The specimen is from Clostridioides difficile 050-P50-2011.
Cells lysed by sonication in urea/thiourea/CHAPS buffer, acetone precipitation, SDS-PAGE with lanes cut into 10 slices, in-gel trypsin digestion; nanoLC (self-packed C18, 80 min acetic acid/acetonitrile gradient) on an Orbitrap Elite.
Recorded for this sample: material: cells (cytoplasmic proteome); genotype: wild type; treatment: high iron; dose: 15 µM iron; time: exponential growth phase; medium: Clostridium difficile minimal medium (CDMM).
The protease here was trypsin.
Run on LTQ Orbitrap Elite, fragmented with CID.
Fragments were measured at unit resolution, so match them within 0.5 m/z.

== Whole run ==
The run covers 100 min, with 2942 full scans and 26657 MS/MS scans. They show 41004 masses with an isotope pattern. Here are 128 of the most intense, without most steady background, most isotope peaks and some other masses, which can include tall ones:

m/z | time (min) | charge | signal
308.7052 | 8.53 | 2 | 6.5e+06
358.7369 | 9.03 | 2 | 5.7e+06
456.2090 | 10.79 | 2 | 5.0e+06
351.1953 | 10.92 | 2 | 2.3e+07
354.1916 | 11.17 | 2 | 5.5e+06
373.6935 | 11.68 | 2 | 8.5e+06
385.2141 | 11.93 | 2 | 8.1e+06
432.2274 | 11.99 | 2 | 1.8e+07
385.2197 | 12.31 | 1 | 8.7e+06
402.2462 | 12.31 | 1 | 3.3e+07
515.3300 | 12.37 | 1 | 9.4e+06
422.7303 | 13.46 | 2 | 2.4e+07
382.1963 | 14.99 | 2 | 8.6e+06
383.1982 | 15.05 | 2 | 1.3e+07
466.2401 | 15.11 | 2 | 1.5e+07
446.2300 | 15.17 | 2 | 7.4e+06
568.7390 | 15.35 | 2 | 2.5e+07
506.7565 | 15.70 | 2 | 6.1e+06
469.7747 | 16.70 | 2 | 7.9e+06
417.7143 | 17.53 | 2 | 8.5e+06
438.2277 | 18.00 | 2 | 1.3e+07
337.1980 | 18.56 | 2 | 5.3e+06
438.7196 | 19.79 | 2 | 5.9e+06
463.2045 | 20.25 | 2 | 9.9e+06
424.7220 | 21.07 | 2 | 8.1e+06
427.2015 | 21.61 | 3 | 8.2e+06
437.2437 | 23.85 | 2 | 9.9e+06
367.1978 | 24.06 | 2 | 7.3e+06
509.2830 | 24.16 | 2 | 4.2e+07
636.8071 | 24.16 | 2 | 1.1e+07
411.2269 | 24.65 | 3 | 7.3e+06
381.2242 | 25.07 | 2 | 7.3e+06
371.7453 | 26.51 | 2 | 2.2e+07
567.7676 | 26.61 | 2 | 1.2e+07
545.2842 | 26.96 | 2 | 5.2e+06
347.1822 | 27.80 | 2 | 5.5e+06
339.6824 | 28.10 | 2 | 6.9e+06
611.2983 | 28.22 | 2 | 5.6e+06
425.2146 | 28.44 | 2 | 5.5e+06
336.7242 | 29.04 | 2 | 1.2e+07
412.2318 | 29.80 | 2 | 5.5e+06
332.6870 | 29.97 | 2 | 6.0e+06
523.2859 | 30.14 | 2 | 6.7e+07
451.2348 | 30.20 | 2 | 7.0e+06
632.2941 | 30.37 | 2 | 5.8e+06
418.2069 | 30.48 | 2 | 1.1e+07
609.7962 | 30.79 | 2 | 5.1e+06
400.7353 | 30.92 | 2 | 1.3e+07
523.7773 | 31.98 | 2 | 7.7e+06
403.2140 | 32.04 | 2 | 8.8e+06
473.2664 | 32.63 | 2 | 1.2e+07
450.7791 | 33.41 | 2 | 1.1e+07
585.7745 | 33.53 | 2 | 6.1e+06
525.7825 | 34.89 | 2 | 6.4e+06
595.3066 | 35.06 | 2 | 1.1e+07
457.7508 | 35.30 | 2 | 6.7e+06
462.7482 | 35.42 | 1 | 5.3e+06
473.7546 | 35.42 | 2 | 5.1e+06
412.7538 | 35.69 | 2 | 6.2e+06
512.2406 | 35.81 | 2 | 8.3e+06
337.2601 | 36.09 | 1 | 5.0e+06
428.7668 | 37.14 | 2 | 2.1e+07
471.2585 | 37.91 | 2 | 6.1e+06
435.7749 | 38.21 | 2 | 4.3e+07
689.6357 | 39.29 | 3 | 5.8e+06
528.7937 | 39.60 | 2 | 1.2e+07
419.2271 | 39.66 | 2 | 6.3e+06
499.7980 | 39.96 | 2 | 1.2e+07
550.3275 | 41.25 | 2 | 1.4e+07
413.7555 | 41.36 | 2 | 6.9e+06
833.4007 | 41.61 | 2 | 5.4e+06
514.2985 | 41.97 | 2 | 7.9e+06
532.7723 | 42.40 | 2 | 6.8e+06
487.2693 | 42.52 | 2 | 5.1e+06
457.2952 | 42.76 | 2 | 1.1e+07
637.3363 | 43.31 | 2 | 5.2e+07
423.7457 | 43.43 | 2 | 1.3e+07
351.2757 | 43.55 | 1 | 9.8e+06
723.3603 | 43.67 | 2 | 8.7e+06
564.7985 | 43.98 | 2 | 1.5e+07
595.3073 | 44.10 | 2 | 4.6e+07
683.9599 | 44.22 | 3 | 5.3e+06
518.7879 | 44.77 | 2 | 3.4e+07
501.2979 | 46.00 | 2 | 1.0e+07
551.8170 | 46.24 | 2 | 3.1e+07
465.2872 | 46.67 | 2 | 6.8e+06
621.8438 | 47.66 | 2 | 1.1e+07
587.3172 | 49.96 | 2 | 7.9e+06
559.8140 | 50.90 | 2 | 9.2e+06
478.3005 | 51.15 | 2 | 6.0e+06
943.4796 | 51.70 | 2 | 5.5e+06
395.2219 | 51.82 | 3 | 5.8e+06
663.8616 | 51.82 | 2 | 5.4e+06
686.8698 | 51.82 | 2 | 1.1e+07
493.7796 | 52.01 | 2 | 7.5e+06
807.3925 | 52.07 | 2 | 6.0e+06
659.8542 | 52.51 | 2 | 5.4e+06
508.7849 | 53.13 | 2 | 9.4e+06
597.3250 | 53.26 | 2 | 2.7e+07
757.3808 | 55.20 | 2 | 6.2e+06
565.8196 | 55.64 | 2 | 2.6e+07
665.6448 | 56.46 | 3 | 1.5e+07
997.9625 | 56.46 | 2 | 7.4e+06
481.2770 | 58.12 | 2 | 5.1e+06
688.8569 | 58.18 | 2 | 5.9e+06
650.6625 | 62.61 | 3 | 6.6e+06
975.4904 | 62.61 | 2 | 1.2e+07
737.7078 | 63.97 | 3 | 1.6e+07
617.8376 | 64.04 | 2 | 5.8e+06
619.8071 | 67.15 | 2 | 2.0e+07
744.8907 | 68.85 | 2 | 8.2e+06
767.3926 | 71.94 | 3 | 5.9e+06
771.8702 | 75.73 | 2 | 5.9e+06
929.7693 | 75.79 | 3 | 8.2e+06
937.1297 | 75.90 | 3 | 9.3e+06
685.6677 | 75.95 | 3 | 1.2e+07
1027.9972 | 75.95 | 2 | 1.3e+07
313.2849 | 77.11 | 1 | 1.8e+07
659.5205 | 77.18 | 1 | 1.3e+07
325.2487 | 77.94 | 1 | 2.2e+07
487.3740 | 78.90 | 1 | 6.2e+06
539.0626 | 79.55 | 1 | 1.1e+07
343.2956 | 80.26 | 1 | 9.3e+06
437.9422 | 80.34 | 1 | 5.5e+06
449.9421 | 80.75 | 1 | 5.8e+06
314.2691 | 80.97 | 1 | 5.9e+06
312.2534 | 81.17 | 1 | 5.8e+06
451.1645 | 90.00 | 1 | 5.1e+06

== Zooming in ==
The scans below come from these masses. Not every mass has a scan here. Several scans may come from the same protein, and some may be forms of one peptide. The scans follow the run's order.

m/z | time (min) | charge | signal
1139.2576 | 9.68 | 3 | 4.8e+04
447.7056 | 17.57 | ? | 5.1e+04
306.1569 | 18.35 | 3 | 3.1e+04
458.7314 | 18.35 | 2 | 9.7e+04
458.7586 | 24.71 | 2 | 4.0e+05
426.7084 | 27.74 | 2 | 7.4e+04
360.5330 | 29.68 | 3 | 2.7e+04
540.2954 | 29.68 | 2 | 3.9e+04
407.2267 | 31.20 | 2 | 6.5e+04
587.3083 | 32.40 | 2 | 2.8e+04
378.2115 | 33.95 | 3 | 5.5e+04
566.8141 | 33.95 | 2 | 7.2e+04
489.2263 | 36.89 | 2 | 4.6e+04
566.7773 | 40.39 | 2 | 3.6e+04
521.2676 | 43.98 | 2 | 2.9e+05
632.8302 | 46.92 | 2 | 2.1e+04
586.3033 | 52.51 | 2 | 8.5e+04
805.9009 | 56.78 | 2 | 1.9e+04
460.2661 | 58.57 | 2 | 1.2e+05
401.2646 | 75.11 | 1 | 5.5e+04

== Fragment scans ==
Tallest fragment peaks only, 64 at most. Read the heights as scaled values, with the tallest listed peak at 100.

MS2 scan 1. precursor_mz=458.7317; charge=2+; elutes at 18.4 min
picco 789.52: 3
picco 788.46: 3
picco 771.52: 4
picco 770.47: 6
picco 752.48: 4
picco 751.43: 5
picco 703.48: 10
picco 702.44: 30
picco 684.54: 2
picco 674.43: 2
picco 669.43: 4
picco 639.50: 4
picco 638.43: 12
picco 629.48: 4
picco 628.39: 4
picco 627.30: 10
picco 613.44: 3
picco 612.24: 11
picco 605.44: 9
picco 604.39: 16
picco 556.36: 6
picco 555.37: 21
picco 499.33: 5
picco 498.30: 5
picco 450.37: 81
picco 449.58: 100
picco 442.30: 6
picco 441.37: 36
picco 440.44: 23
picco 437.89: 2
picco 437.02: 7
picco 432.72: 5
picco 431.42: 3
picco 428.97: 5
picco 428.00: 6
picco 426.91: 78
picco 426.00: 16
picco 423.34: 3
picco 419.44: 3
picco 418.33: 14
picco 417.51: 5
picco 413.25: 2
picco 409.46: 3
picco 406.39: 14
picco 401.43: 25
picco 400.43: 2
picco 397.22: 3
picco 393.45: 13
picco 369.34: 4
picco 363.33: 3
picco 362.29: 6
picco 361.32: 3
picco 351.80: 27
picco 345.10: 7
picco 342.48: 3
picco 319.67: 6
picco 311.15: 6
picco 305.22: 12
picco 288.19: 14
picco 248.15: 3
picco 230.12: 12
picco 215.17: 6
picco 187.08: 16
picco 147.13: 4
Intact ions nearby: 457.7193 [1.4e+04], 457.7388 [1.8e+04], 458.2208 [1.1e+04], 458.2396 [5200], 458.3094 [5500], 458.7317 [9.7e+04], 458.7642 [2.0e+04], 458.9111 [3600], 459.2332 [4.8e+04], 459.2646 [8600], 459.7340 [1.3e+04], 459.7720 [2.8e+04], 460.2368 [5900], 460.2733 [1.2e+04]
Sequence: DVM(+15.99)HLGTK (0.99)
From: Protein DltD (dltD, A0A9P3YS50)
Marked peaks: 147.13 (y1+) | 187.08 (a2+) | 215.17 (b2+) | 230.12 (y2-H2O+) | 248.15 (y2+) | 288.19 (y3-NH3+) | 305.22 (y3+) | 351.80 (y6++) | 362.29 (b3+) | 401.43 (y7++) | 418.33 (y4+) | 419.44 (y4+ 13C) | 449.58 (p-H2O++) | 499.33 (b4+) | 555.37 (y5+) | 556.36 (y5+ 13C) | 612.24 (b5+) | 669.43 (b6+) | 702.44 (y6+) | 703.48 (y6+ 13C) | 770.47 (b7+) | 771.52 (b7+ 13C)

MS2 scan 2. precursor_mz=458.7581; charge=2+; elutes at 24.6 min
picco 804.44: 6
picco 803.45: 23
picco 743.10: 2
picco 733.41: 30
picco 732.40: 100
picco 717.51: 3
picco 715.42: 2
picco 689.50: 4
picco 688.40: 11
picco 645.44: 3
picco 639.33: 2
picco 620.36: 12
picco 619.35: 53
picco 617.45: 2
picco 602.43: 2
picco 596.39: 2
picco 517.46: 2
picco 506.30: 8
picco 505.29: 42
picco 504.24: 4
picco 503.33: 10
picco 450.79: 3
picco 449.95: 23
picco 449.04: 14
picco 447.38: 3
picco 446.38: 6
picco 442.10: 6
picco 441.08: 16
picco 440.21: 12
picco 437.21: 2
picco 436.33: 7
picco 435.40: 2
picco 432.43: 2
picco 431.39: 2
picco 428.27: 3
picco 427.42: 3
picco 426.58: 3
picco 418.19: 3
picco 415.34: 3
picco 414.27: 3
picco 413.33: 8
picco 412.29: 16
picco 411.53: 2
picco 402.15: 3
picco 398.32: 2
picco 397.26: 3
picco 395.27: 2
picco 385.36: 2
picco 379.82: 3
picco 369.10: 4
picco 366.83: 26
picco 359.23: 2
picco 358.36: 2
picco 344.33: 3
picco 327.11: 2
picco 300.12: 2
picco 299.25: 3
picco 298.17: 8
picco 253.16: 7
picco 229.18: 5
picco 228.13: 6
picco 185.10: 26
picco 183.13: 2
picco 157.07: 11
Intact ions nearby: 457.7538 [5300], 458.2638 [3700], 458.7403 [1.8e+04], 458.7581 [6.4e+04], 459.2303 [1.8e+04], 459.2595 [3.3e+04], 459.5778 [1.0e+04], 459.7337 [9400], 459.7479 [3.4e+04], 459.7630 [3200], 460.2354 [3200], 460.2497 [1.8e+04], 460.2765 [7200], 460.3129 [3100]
Sequence: IAINPSSSK (0.99)
From: ATP-dependent zinc metalloprotease FtsH (ftsH1, A0AAX3GV60)
Marked peaks: 157.07 (a2+) | 185.10 (b2+) | 253.16 (y5++) | 298.17 (b3+) | 366.83 (y7++) | 395.27 (b4-NH3+) | 412.29 (b4+) | 449.95 (p-H2O++) | 505.29 (y5+) | 506.30 (y5+ 13C) | 596.39 (b6+) | 619.35 (y6+) | 620.36 (y6+ 13C) | 715.42 (y7-NH3+) | 732.40 (y7+) | 733.41 (y7+ 13C) | 803.45 (y8+) | 804.44 (y8+ 13C)

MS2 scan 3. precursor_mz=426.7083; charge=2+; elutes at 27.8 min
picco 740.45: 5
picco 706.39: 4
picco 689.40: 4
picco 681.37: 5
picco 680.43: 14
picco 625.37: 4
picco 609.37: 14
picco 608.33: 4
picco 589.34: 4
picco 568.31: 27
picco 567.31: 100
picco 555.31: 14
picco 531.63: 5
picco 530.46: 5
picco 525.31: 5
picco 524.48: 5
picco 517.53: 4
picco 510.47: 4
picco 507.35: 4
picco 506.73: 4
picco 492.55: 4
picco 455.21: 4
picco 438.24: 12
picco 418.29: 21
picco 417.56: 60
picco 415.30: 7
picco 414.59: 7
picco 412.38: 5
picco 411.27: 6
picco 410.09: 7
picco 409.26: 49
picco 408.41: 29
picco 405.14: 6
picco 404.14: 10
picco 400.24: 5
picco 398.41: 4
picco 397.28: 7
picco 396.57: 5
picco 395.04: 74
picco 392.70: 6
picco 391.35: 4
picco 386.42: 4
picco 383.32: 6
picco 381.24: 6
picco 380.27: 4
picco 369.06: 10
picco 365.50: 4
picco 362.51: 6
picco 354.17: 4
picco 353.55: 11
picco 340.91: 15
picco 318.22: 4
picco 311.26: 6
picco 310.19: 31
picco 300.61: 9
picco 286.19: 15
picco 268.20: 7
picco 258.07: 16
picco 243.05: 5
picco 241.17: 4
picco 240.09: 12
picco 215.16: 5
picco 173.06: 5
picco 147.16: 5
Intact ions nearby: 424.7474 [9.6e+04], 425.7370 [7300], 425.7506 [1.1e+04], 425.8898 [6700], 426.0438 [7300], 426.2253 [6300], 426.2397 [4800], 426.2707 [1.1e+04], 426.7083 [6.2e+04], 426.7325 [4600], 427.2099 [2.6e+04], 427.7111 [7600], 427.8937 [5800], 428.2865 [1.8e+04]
Sequence: DGIEQYK (0.99)
From: Protein DltD (dltD, A0A9P3YS50)
Marked peaks: 147.16 (y1+) | 173.06 (b2+) | 258.07 (a3+) | 268.20 (b3-H2O+) | 286.19 (b3+) | 310.19 (y2+) | 340.91 (y5++) | 397.28 (b4-H2O+) | 415.30 (b4+) | 417.56 (p-H2O++) | 438.24 (y3+) | 525.31 (b5-H2O+) | 567.31 (y4+) | 568.31 (y4+ 13C) | 680.43 (y5+) | 681.37 (y5+ 13C) | 689.40 (b6-NH3+) | 706.39 (b6+)

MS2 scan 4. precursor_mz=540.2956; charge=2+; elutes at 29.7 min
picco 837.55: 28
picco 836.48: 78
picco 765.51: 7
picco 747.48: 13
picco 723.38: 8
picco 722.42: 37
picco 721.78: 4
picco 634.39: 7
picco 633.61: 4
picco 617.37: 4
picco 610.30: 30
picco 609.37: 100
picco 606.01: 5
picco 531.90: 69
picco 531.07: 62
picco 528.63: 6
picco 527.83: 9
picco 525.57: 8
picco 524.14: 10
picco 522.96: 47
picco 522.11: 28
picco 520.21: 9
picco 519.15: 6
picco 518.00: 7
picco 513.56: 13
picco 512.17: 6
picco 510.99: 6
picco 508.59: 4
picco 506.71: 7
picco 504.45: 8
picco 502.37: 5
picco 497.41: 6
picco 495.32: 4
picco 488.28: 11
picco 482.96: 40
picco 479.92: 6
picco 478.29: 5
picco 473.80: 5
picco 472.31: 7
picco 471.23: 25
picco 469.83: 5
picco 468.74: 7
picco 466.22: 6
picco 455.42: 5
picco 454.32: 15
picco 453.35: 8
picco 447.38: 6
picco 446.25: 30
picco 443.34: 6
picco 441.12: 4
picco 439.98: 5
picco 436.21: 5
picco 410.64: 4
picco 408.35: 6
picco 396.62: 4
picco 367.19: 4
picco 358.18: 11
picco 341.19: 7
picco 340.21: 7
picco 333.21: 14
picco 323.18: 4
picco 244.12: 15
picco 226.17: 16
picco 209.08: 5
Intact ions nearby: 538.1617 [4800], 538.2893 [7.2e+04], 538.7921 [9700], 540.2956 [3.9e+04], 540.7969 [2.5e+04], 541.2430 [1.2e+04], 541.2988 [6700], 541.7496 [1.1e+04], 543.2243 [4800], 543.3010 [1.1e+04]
Sequence: DKNIYITGR (0.99)
From: ATP-dependent zinc metalloprotease FtsH (ftsH1, A0AAX3GV60)
Marked peaks: 226.17 (b2-H2O+) | 244.12 (b2+) | 333.21 (y3+) | 340.21 (b3-H2O+) | 341.19 (b3-NH3+) | 358.18 (b3+) | 446.25 (y4+) | 447.38 (y4+ 13C) | 454.32 (b4-NH3+) | 455.42 (b4-NH3+ 13C) | 471.23 (b4+) | 472.31 (b4+ 13C) | 482.96 (y8++) | 531.07 (p-H2O++) | 609.37 (y5+) | 610.30 (y5+ 13C) | 617.37 (b5-NH3+) | 634.39 (b5+) | 722.42 (y6+) | 723.38 (y6+ 13C) | 747.48 (b6+) | 836.48 (y7+) | 837.55 (y7+ 13C)

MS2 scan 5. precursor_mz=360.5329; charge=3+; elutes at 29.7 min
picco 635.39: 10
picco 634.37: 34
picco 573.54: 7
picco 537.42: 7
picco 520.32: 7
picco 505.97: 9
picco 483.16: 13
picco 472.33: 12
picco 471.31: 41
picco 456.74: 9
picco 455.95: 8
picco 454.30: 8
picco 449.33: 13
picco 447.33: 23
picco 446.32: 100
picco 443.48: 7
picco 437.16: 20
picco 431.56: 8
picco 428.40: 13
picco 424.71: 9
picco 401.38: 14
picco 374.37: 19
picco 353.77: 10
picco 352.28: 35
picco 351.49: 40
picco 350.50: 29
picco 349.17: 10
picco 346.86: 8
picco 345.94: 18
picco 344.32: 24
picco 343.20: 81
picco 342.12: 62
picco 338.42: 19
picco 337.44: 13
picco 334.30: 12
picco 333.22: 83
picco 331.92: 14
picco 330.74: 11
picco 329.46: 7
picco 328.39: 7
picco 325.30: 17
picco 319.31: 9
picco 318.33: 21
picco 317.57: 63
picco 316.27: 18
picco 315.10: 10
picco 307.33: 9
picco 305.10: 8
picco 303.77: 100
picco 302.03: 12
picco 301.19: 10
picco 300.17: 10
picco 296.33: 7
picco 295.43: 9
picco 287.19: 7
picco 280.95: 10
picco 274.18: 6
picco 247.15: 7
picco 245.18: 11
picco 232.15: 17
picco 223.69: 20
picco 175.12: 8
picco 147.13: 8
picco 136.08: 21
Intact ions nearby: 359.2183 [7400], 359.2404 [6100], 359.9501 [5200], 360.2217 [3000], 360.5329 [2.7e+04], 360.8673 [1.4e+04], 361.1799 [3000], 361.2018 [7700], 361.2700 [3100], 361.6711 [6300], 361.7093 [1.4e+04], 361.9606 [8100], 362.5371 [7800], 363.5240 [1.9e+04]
The same neutral mass as scan 4, at another charge and at about the same time. Recurring here: that scan's b4+, b5+, y3+ and y4+.
Sequence: DKNIYITGR (0.99)
From: ATP-dependent zinc metalloprotease FtsH (ftsH1, A0AAX3GV60)
Marked peaks: 136.08 (immonium Y) | 175.12 (y1+) | 223.69 (y4++) | 232.15 (y2+) | 305.10 (y5++) | 317.57 (b5++) | 333.22 (y3+) | 374.37 (b6++) | 424.71 (b7++) | 446.32 (y4+) | 447.33 (y4+ 13C) | 454.30 (b4-NH3+) | 471.31 (b4+) | 472.33 (b4+ 13C) | 634.37 (b5+) | 635.39 (b5+ 13C)

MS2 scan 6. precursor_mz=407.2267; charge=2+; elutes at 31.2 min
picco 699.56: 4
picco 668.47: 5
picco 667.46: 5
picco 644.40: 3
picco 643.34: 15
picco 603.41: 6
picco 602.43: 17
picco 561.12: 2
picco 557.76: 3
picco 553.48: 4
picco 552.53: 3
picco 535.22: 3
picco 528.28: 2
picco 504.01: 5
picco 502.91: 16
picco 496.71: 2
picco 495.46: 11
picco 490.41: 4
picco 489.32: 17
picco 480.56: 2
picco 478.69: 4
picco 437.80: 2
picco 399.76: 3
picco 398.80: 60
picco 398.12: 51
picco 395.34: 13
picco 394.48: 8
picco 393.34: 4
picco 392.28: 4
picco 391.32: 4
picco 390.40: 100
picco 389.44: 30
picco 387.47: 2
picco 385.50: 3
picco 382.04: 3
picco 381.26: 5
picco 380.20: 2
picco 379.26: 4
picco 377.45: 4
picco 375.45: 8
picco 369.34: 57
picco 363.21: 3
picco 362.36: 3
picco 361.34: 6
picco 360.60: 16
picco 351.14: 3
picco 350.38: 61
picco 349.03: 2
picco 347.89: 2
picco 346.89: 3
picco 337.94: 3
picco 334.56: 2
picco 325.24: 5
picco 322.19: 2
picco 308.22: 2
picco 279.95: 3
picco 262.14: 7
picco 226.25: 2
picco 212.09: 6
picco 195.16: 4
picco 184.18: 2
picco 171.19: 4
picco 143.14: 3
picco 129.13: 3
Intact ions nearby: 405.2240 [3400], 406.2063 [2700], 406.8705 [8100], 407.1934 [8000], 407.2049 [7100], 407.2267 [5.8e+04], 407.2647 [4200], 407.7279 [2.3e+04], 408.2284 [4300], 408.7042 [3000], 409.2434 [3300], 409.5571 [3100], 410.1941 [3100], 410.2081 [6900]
Sequence: NPLNIDK (0.99)
From: Protein DltD (dltD, A0A9P3YS50)
Marked peaks: 129.13 (y1-H2O+) | 184.18 (a2+) | 195.16 (b2-NH3+) | 212.09 (b2+) | 262.14 (y2+) | 308.22 (b3-NH3+) | 325.24 (b3+) | 350.38 (y6++) | 398.12 (p-H2O++) | 489.32 (y4+) | 490.41 (y4+ 13C) | 602.43 (y5+) | 603.41 (y5+ 13C) | 667.46 (b6+)

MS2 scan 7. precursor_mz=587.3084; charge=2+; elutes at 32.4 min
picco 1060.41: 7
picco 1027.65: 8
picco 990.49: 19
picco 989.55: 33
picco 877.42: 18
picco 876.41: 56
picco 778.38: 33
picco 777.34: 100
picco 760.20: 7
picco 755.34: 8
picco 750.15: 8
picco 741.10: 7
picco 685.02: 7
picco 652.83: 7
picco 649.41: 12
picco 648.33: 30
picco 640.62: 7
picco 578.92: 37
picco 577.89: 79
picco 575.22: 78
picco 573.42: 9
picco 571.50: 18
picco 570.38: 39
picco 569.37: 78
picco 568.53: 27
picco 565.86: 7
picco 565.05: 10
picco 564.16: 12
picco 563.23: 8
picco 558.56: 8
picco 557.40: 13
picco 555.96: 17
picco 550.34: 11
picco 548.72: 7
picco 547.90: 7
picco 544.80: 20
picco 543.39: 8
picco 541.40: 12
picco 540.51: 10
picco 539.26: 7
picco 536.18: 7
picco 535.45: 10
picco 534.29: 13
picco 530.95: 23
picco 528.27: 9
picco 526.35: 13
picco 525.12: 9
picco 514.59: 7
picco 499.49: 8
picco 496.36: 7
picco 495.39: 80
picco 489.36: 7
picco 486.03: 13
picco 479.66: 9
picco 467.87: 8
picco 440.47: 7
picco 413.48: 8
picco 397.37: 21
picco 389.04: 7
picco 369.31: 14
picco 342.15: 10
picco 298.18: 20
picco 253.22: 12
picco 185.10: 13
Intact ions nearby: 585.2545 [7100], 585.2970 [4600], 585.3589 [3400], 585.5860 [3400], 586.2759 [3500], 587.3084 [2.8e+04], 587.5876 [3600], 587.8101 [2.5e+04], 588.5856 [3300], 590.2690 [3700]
Sequence: IALVENDSNAK (0.99)
From: Nuclease SbcCD subunit C (sbcC, A0A9X8RMN2)
Marked peaks: 185.10 (b2+) | 298.18 (b3+) | 369.31 (a4+) | 397.37 (b4+) | 495.39 (y9++) | 526.35 (b5+) | 530.95 (y10++) | 534.29 (y5+) | 577.89 (p-H2O++) | 648.33 (y6+) | 649.41 (y6+ 13C) | 755.34 (b7+) | 777.34 (y7+) | 778.38 (y7+ 13C) | 876.41 (y8+) | 877.42 (y8+ 13C) | 989.55 (y9+) | 990.49 (y9+ 13C) | 1027.65 (b10+) | 1060.41 (y10+)

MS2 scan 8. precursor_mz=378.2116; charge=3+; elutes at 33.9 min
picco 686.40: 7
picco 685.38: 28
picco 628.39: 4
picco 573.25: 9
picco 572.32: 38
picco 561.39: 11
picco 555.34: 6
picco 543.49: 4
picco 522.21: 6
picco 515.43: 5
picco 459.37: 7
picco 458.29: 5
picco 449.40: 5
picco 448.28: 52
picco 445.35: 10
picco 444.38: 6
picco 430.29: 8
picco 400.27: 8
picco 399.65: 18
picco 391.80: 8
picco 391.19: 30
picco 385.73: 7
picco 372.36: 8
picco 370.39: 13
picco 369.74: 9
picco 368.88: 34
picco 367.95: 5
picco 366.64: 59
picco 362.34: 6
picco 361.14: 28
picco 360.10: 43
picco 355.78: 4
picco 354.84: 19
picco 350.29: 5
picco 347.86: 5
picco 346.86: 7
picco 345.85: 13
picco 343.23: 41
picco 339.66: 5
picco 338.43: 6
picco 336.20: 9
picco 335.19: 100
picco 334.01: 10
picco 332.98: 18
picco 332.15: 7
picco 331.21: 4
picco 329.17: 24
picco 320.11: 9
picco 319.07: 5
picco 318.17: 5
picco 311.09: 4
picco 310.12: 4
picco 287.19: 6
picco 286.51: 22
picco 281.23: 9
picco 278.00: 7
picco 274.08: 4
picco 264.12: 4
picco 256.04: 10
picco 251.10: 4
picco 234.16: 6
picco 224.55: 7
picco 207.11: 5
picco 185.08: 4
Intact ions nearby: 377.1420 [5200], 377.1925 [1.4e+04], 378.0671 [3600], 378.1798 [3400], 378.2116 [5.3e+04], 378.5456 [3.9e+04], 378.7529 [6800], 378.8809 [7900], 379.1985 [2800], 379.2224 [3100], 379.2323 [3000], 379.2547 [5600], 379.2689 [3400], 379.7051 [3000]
Sequence: DKDVNLLTSK (0.99)
From: Protein DltD (dltD, A0A9P3YS50)
Marked peaks: 234.16 (y2+) | 281.23 (y5++) | 286.51 (b5++) | 318.17 (y3-NH3+) | 329.17 (y6-H2O++) | 331.21 (a3+) | 335.19 (y3+) | 343.23 (b6++) | 399.65 (b7++) | 430.29 (y4-H2O+ or a4+) | 445.35 (y8++) | 448.28 (y4+) | 449.40 (y4+ 13C) | 458.29 (b4+) | 561.39 (y5+) | 572.32 (b5+) | 573.25 (b5+ 13C) | 685.38 (b6+) | 686.40 (b6+ 13C)

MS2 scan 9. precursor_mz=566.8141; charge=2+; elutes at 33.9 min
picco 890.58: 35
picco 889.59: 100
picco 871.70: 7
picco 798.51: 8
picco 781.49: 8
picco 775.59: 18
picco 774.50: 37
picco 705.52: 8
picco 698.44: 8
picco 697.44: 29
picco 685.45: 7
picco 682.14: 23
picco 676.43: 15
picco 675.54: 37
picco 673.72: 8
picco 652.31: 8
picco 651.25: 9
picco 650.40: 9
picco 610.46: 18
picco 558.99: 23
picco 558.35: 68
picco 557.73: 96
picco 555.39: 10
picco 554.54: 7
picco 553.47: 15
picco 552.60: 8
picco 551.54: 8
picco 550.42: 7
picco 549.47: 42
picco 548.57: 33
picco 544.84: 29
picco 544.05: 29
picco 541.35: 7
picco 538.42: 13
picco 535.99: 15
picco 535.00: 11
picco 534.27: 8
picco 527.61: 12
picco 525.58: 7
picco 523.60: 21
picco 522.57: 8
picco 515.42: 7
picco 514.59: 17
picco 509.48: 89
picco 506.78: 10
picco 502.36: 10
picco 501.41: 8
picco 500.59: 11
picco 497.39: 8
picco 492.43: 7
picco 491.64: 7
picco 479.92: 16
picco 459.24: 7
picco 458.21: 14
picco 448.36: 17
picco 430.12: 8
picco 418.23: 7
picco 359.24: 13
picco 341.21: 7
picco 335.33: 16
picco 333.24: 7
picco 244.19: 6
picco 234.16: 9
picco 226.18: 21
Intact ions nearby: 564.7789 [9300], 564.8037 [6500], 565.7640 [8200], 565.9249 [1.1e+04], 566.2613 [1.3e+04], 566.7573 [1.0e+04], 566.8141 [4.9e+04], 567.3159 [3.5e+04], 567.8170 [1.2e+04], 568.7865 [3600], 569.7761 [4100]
The same neutral mass as scan 8, at another charge and at about the same time. The peaks in common include that scan's b4+, b6+, y2+, y3+ and y4+.
Sequence: DKDVNLLTSK (0.99)
From: Protein DltD (dltD, A0A9P3YS50)
Marked peaks: 226.18 (b2-H2O+) | 234.16 (y2+) | 244.19 (b2+) | 335.33 (y3+) | 341.21 (b3-H2O+) | 359.24 (b3+) | 448.36 (y4+) | 458.21 (b4+) | 509.48 (y9++) | 555.39 (b5-NH3+) | 557.73 (p-H2O++) | 675.54 (y6+) | 676.43 (y6+ 13C) | 685.45 (b6+) | 774.50 (y7+) | 775.59 (y7+ 13C) | 781.49 (b7-NH3+) | 798.51 (b7+) | 889.59 (y8+) | 890.58 (y8+ 13C)

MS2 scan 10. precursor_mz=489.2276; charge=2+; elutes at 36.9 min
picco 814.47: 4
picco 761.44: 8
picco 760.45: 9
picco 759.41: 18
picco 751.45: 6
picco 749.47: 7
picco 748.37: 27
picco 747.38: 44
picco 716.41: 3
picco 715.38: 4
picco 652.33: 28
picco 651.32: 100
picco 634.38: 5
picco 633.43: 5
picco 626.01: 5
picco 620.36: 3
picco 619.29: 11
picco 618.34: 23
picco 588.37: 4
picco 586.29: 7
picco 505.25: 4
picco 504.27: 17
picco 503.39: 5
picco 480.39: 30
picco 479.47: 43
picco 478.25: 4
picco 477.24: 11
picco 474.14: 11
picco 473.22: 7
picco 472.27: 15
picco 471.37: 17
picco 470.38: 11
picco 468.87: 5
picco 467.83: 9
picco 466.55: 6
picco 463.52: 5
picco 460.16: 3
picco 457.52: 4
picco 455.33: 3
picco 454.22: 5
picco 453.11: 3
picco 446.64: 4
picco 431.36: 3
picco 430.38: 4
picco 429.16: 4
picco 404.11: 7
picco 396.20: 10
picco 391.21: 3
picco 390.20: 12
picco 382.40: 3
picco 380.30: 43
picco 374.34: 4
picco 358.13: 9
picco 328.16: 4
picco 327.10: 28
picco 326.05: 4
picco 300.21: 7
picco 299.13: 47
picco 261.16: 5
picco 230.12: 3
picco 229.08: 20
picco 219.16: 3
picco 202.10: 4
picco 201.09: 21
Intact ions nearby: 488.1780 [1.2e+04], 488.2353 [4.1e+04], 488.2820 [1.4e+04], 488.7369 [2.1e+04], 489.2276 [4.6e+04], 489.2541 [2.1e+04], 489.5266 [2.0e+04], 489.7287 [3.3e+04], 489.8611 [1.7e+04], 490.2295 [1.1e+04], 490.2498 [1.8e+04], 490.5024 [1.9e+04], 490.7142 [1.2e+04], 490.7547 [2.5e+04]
Sequence: YYFNTNR (0.90)
From: Protein DltD (dltD, A0A9P3YS50)
Marked peaks: 299.13 (a2+) | 327.10 (b2+) | 390.20 (y3+) | 391.21 (y3+ 13C) | 474.14 (b3+) | 504.27 (y4+) | 505.25 (y4+ 13C) | 588.37 (b4+) | 634.38 (y5-NH3+) | 651.32 (y5+) | 652.33 (y5+ 13C)

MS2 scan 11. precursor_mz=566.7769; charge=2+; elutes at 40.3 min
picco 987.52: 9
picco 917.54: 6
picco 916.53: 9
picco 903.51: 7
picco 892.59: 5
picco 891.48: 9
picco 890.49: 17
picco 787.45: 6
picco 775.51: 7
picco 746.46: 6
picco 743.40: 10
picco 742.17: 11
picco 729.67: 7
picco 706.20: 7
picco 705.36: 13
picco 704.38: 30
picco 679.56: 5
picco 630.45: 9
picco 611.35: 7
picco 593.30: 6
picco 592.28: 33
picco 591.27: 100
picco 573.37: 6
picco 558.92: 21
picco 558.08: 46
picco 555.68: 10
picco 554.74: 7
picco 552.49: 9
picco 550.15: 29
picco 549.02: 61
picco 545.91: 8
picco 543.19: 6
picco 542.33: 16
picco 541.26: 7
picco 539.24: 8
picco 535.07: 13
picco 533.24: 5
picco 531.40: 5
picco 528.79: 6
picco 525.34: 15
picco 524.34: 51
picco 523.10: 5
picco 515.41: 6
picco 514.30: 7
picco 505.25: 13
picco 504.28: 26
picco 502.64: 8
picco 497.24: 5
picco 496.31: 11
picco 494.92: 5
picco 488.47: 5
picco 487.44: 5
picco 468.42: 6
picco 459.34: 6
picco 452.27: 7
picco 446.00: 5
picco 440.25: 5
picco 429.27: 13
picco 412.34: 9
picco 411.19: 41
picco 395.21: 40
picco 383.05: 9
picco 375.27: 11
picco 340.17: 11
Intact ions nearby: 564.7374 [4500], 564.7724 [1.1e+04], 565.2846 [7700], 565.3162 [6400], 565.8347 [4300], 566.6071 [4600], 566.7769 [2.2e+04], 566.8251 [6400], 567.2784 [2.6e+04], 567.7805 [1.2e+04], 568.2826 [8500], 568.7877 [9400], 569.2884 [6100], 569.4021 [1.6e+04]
Sequence: ELDALSEEAR (0.99)
From: Adenylosuccinate synthetase (purA, Q181Q7)
Marked peaks: 340.17 (b3-H2O+) | 375.27 (y3+) | 411.19 (b4-H2O+) | 412.34 (b4-H2O+ 13C) | 429.27 (b4+) | 504.28 (y4+) | 514.30 (a5+) | 524.34 (b5-H2O+) | 525.34 (b5-H2O+ 13C) | 542.33 (b5+) | 543.19 (b5+ 13C) | 558.08 (p-H2O++) | 573.37 (y5-H2O+) | 591.27 (y5+) | 592.28 (y5+ 13C) | 611.35 (b6-H2O+) | 704.38 (y6+) | 705.36 (y6+ 13C) | 775.51 (y7+) | 890.49 (y8+) | 891.48 (y8+ 13C)

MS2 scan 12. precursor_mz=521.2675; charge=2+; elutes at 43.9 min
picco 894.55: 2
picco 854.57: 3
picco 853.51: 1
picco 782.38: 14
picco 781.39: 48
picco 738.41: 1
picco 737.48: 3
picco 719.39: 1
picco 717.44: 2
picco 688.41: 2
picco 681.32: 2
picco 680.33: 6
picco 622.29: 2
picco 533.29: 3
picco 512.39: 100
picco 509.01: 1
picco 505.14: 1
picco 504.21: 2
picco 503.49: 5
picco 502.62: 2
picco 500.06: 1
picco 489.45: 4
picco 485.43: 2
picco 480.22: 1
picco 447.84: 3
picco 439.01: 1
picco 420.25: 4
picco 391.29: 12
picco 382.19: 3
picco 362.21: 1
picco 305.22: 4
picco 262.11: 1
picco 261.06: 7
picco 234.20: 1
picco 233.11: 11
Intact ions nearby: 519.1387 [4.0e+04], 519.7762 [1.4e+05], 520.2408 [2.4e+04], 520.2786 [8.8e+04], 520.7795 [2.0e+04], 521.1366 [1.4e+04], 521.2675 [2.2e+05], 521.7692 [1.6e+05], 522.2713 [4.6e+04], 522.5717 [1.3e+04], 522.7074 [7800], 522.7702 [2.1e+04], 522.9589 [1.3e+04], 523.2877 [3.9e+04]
Sequence: FLTM(+15.99)LDTGK (0.99)
From: ATP-dependent zinc metalloprotease FtsH (ftsH1, A0AAX3GV60)
Marked peaks: 233.11 (a2+) | 261.06 (b2+) | 305.22 (y3+) | 382.19 (y7-H2O++) | 391.29 (y7++) | 420.25 (y4+) | 447.84 (y8++) | 512.39 (p-H2O++) | 533.29 (y5+) | 622.29 (b5+) | 680.33 (y6+) | 681.32 (y6+ 13C) | 719.39 (b6-H2O+) | 737.48 (b6+) | 738.41 (b6+ 13C) | 781.39 (y7+) | 782.38 (y7+ 13C)

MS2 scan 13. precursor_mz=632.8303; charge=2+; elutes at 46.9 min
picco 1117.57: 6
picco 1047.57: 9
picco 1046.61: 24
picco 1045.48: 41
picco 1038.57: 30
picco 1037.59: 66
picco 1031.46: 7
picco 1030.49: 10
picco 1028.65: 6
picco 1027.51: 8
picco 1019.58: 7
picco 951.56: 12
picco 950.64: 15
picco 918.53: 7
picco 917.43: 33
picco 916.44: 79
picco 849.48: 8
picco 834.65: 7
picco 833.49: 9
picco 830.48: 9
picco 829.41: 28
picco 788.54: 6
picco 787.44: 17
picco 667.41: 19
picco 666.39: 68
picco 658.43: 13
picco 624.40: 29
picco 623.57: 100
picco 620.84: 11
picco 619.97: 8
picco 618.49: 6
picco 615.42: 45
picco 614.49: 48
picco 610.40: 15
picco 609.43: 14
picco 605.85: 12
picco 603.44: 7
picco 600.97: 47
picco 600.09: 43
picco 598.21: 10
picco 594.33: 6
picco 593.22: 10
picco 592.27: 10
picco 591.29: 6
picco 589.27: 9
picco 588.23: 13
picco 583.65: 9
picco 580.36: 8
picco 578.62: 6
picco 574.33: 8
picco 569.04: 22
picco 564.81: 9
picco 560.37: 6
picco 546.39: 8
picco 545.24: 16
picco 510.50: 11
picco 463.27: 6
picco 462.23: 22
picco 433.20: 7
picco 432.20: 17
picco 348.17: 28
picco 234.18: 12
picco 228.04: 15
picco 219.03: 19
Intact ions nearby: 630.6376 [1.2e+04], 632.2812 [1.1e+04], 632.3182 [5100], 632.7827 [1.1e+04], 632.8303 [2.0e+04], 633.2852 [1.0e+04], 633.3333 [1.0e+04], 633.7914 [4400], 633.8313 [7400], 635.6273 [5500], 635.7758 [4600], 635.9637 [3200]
Sequence: VQSYEILEQR (0.99)
From: GntP family permease (KRQ00_001230, A0A9P3WSG8)
Marked peaks: 228.04 (b2+) | 432.20 (y3+) | 545.24 (y4+) | 574.33 (y9-H2O++) | 623.57 (p-H2O++) | 658.43 (y5+) | 787.44 (y6+) | 788.54 (y6+ 13C) | 833.49 (b7+) | 950.64 (y7+) | 1019.58 (y8-H2O+) | 1037.59 (y8+) | 1038.57 (y8+ 13C)

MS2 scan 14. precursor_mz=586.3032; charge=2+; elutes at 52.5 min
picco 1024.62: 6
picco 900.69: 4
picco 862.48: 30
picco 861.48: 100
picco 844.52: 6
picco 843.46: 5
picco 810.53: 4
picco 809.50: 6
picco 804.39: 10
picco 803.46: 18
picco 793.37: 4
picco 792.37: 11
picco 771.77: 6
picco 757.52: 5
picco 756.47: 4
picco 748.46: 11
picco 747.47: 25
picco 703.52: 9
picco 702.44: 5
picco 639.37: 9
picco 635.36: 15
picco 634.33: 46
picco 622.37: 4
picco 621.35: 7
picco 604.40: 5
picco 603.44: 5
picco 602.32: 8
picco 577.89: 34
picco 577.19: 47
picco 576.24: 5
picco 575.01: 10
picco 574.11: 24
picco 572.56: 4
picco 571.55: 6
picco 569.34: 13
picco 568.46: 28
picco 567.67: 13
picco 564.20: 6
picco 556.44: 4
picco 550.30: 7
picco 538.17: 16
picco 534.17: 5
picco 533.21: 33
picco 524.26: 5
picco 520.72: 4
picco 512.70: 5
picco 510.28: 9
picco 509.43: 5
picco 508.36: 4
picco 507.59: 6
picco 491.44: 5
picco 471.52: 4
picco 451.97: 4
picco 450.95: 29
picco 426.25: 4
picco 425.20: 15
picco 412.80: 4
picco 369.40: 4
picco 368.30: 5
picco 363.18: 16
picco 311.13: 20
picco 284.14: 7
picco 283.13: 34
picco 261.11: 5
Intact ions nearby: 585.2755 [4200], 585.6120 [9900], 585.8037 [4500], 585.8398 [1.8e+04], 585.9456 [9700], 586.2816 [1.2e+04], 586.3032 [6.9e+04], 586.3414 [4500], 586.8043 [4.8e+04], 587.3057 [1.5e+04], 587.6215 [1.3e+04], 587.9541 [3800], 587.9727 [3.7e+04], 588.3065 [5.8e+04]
Sequence: FYNLTGISEK (0.99)
From: Protein DltD (dltD, A0A9P3YS50)
Marked peaks: 283.13 (a2+) | 311.13 (b2+) | 363.18 (y3+) | 425.20 (b3+) | 426.25 (b3+ 13C) | 510.28 (a4+) | 533.21 (y5+) | 534.17 (y5+ 13C) | 538.17 (b4+) | 577.19 (p-H2O++) | 621.35 (b5-H2O+) | 634.33 (y6+) | 635.36 (y6+ 13C) | 639.37 (b5+) | 747.47 (y7+) | 748.46 (y7+ 13C) | 792.37 (b7-NH3+) | 793.37 (b7-NH3+ 13C) | 809.50 (b7+) | 843.46 (y8-H2O+) | 844.52 (y8-NH3+) | 861.48 (y8+) | 862.48 (y8+ 13C) | 1024.62 (y9+)

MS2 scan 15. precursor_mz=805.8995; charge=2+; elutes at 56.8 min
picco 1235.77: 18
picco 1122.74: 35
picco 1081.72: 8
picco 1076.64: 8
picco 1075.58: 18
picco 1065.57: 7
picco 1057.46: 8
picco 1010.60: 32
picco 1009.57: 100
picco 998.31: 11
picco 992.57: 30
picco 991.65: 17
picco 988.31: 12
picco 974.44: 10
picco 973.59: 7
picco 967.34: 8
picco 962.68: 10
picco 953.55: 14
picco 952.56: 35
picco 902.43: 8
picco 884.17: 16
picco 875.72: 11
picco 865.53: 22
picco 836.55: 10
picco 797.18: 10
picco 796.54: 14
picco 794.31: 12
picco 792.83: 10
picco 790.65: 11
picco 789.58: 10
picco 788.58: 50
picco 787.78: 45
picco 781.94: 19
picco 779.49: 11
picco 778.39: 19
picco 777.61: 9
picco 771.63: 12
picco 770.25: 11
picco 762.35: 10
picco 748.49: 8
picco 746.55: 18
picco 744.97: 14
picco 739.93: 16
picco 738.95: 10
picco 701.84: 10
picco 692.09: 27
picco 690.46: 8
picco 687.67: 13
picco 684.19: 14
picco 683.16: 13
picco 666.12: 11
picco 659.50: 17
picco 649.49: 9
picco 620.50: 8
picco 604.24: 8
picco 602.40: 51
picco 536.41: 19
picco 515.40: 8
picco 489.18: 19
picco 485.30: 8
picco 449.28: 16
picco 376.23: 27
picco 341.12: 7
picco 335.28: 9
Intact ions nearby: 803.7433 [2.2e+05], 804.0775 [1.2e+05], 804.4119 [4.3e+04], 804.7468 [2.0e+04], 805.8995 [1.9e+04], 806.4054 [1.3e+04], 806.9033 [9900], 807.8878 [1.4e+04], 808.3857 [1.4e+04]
Sequence: DIM(+15.99)ILGSSELSNSTK (0.99)
From: Protein DltD (dltD, A0A9P3YS50)
Marked peaks: 335.28 (y3+) | 376.23 (b3+) | 449.28 (y4+) | 536.41 (y5+) | 602.40 (b5+) | 649.49 (y6+) | 659.50 (b6+) | 692.09 (y13++) | 746.55 (b7+) | 748.49 (y14++) | 778.39 (y7+) | 779.49 (y7+ 13C) | 797.18 (p-H2O++) | 865.53 (y8+) | 952.56 (y9+) | 953.55 (y9+ 13C) | 962.68 (b9+) | 992.57 (y10-NH3+) | 1009.57 (y10+) | 1010.60 (y10+ 13C) | 1075.58 (b10+) | 1076.64 (b10+ 13C) | 1122.74 (y11+) | 1235.77 (y12+)

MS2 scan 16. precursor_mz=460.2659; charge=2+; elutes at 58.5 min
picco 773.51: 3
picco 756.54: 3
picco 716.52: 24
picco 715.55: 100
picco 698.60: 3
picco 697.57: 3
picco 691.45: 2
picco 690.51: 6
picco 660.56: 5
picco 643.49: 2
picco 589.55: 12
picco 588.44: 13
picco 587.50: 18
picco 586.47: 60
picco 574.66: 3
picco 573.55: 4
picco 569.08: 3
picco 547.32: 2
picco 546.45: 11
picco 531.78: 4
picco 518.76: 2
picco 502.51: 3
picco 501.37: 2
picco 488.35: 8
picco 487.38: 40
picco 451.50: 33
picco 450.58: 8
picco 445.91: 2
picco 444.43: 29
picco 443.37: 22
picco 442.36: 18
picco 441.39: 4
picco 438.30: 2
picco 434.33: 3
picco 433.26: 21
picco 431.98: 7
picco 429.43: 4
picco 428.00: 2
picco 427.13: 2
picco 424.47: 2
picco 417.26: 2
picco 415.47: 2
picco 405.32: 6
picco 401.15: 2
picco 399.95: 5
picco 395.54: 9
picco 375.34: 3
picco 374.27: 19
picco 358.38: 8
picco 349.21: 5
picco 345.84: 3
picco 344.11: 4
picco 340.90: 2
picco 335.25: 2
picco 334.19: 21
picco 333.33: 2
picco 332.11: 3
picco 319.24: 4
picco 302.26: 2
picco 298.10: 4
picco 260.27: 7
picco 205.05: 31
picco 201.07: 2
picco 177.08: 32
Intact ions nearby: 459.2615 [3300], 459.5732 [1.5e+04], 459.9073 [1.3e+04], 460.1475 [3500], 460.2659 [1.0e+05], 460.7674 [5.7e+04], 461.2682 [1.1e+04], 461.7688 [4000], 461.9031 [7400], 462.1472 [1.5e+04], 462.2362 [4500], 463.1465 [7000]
Sequence: GFEVLNLK (0.99)
From: Protein DltD (dltD, A0A9P3YS50)
Marked peaks: 177.08 (a2+) | 205.05 (b2+) | 260.27 (y2+) | 334.19 (b3+) | 358.38 (y6++) | 374.27 (y3+) | 375.34 (y3+ 13C) | 433.26 (b4+) | 434.33 (b4+ 13C) | 451.50 (p-H2O++) | 487.38 (y4+) | 488.35 (y4+ 13C) | 546.45 (b5+) | 547.32 (b5+ 13C) | 586.47 (y5+) | 587.50 (y5+ 13C) | 697.57 (y6-H2O+) | 715.55 (y6+) | 716.52 (y6+ 13C) | 756.54 (b7-NH3+) | 773.51 (b7+)

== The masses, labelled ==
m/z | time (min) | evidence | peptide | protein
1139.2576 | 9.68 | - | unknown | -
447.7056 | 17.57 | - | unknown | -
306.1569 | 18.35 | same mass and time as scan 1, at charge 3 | DVM(+15.99)HLGTK | dltD
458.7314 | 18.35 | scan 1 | DVM(+15.99)HLGTK | dltD
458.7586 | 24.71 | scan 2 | IAINPSSSK | ftsH1
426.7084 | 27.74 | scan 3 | DGIEQYK | dltD
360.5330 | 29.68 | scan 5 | DKNIYITGR | ftsH1
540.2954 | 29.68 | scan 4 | DKNIYITGR | ftsH1
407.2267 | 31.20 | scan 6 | NPLNIDK | dltD
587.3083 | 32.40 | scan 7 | IALVENDSNAK | sbcC
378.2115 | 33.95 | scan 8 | DKDVNLLTSK | dltD
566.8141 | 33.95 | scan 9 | DKDVNLLTSK | dltD
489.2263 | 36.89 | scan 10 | YYFNTNR | dltD
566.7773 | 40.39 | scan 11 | ELDALSEEAR | purA
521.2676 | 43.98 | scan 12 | FLTM(+15.99)LDTGK | ftsH1
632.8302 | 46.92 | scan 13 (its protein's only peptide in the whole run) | VQSYEILEQR | GntP family permease (A0A9P3WSG8) (rests on one peptide)
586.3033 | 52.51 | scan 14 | FYNLTGISEK | dltD
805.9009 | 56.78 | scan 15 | DIM(+15.99)ILGSSELSNSTK | dltD
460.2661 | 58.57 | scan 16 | GFEVLNLK | dltD
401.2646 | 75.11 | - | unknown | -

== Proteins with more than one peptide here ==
- Scans 1, 3, 6, 8, 9, 10, 14, 15 and 16: 8 peptides of Protein DltD (dltD, A0A9P3YS50). These scans cover residues 65-79, 84-90, 266-272, 281-287, 290-299, 329-338, 355-362 and 373-380 of its 396 residues.
- Scans 2, 4, 5 and 12: 3 peptides of ATP-dependent zinc metalloprotease FtsH (ftsH1, A0AAX3GV60). These scans cover residues 46-54 and 65-82 of its 605 residues.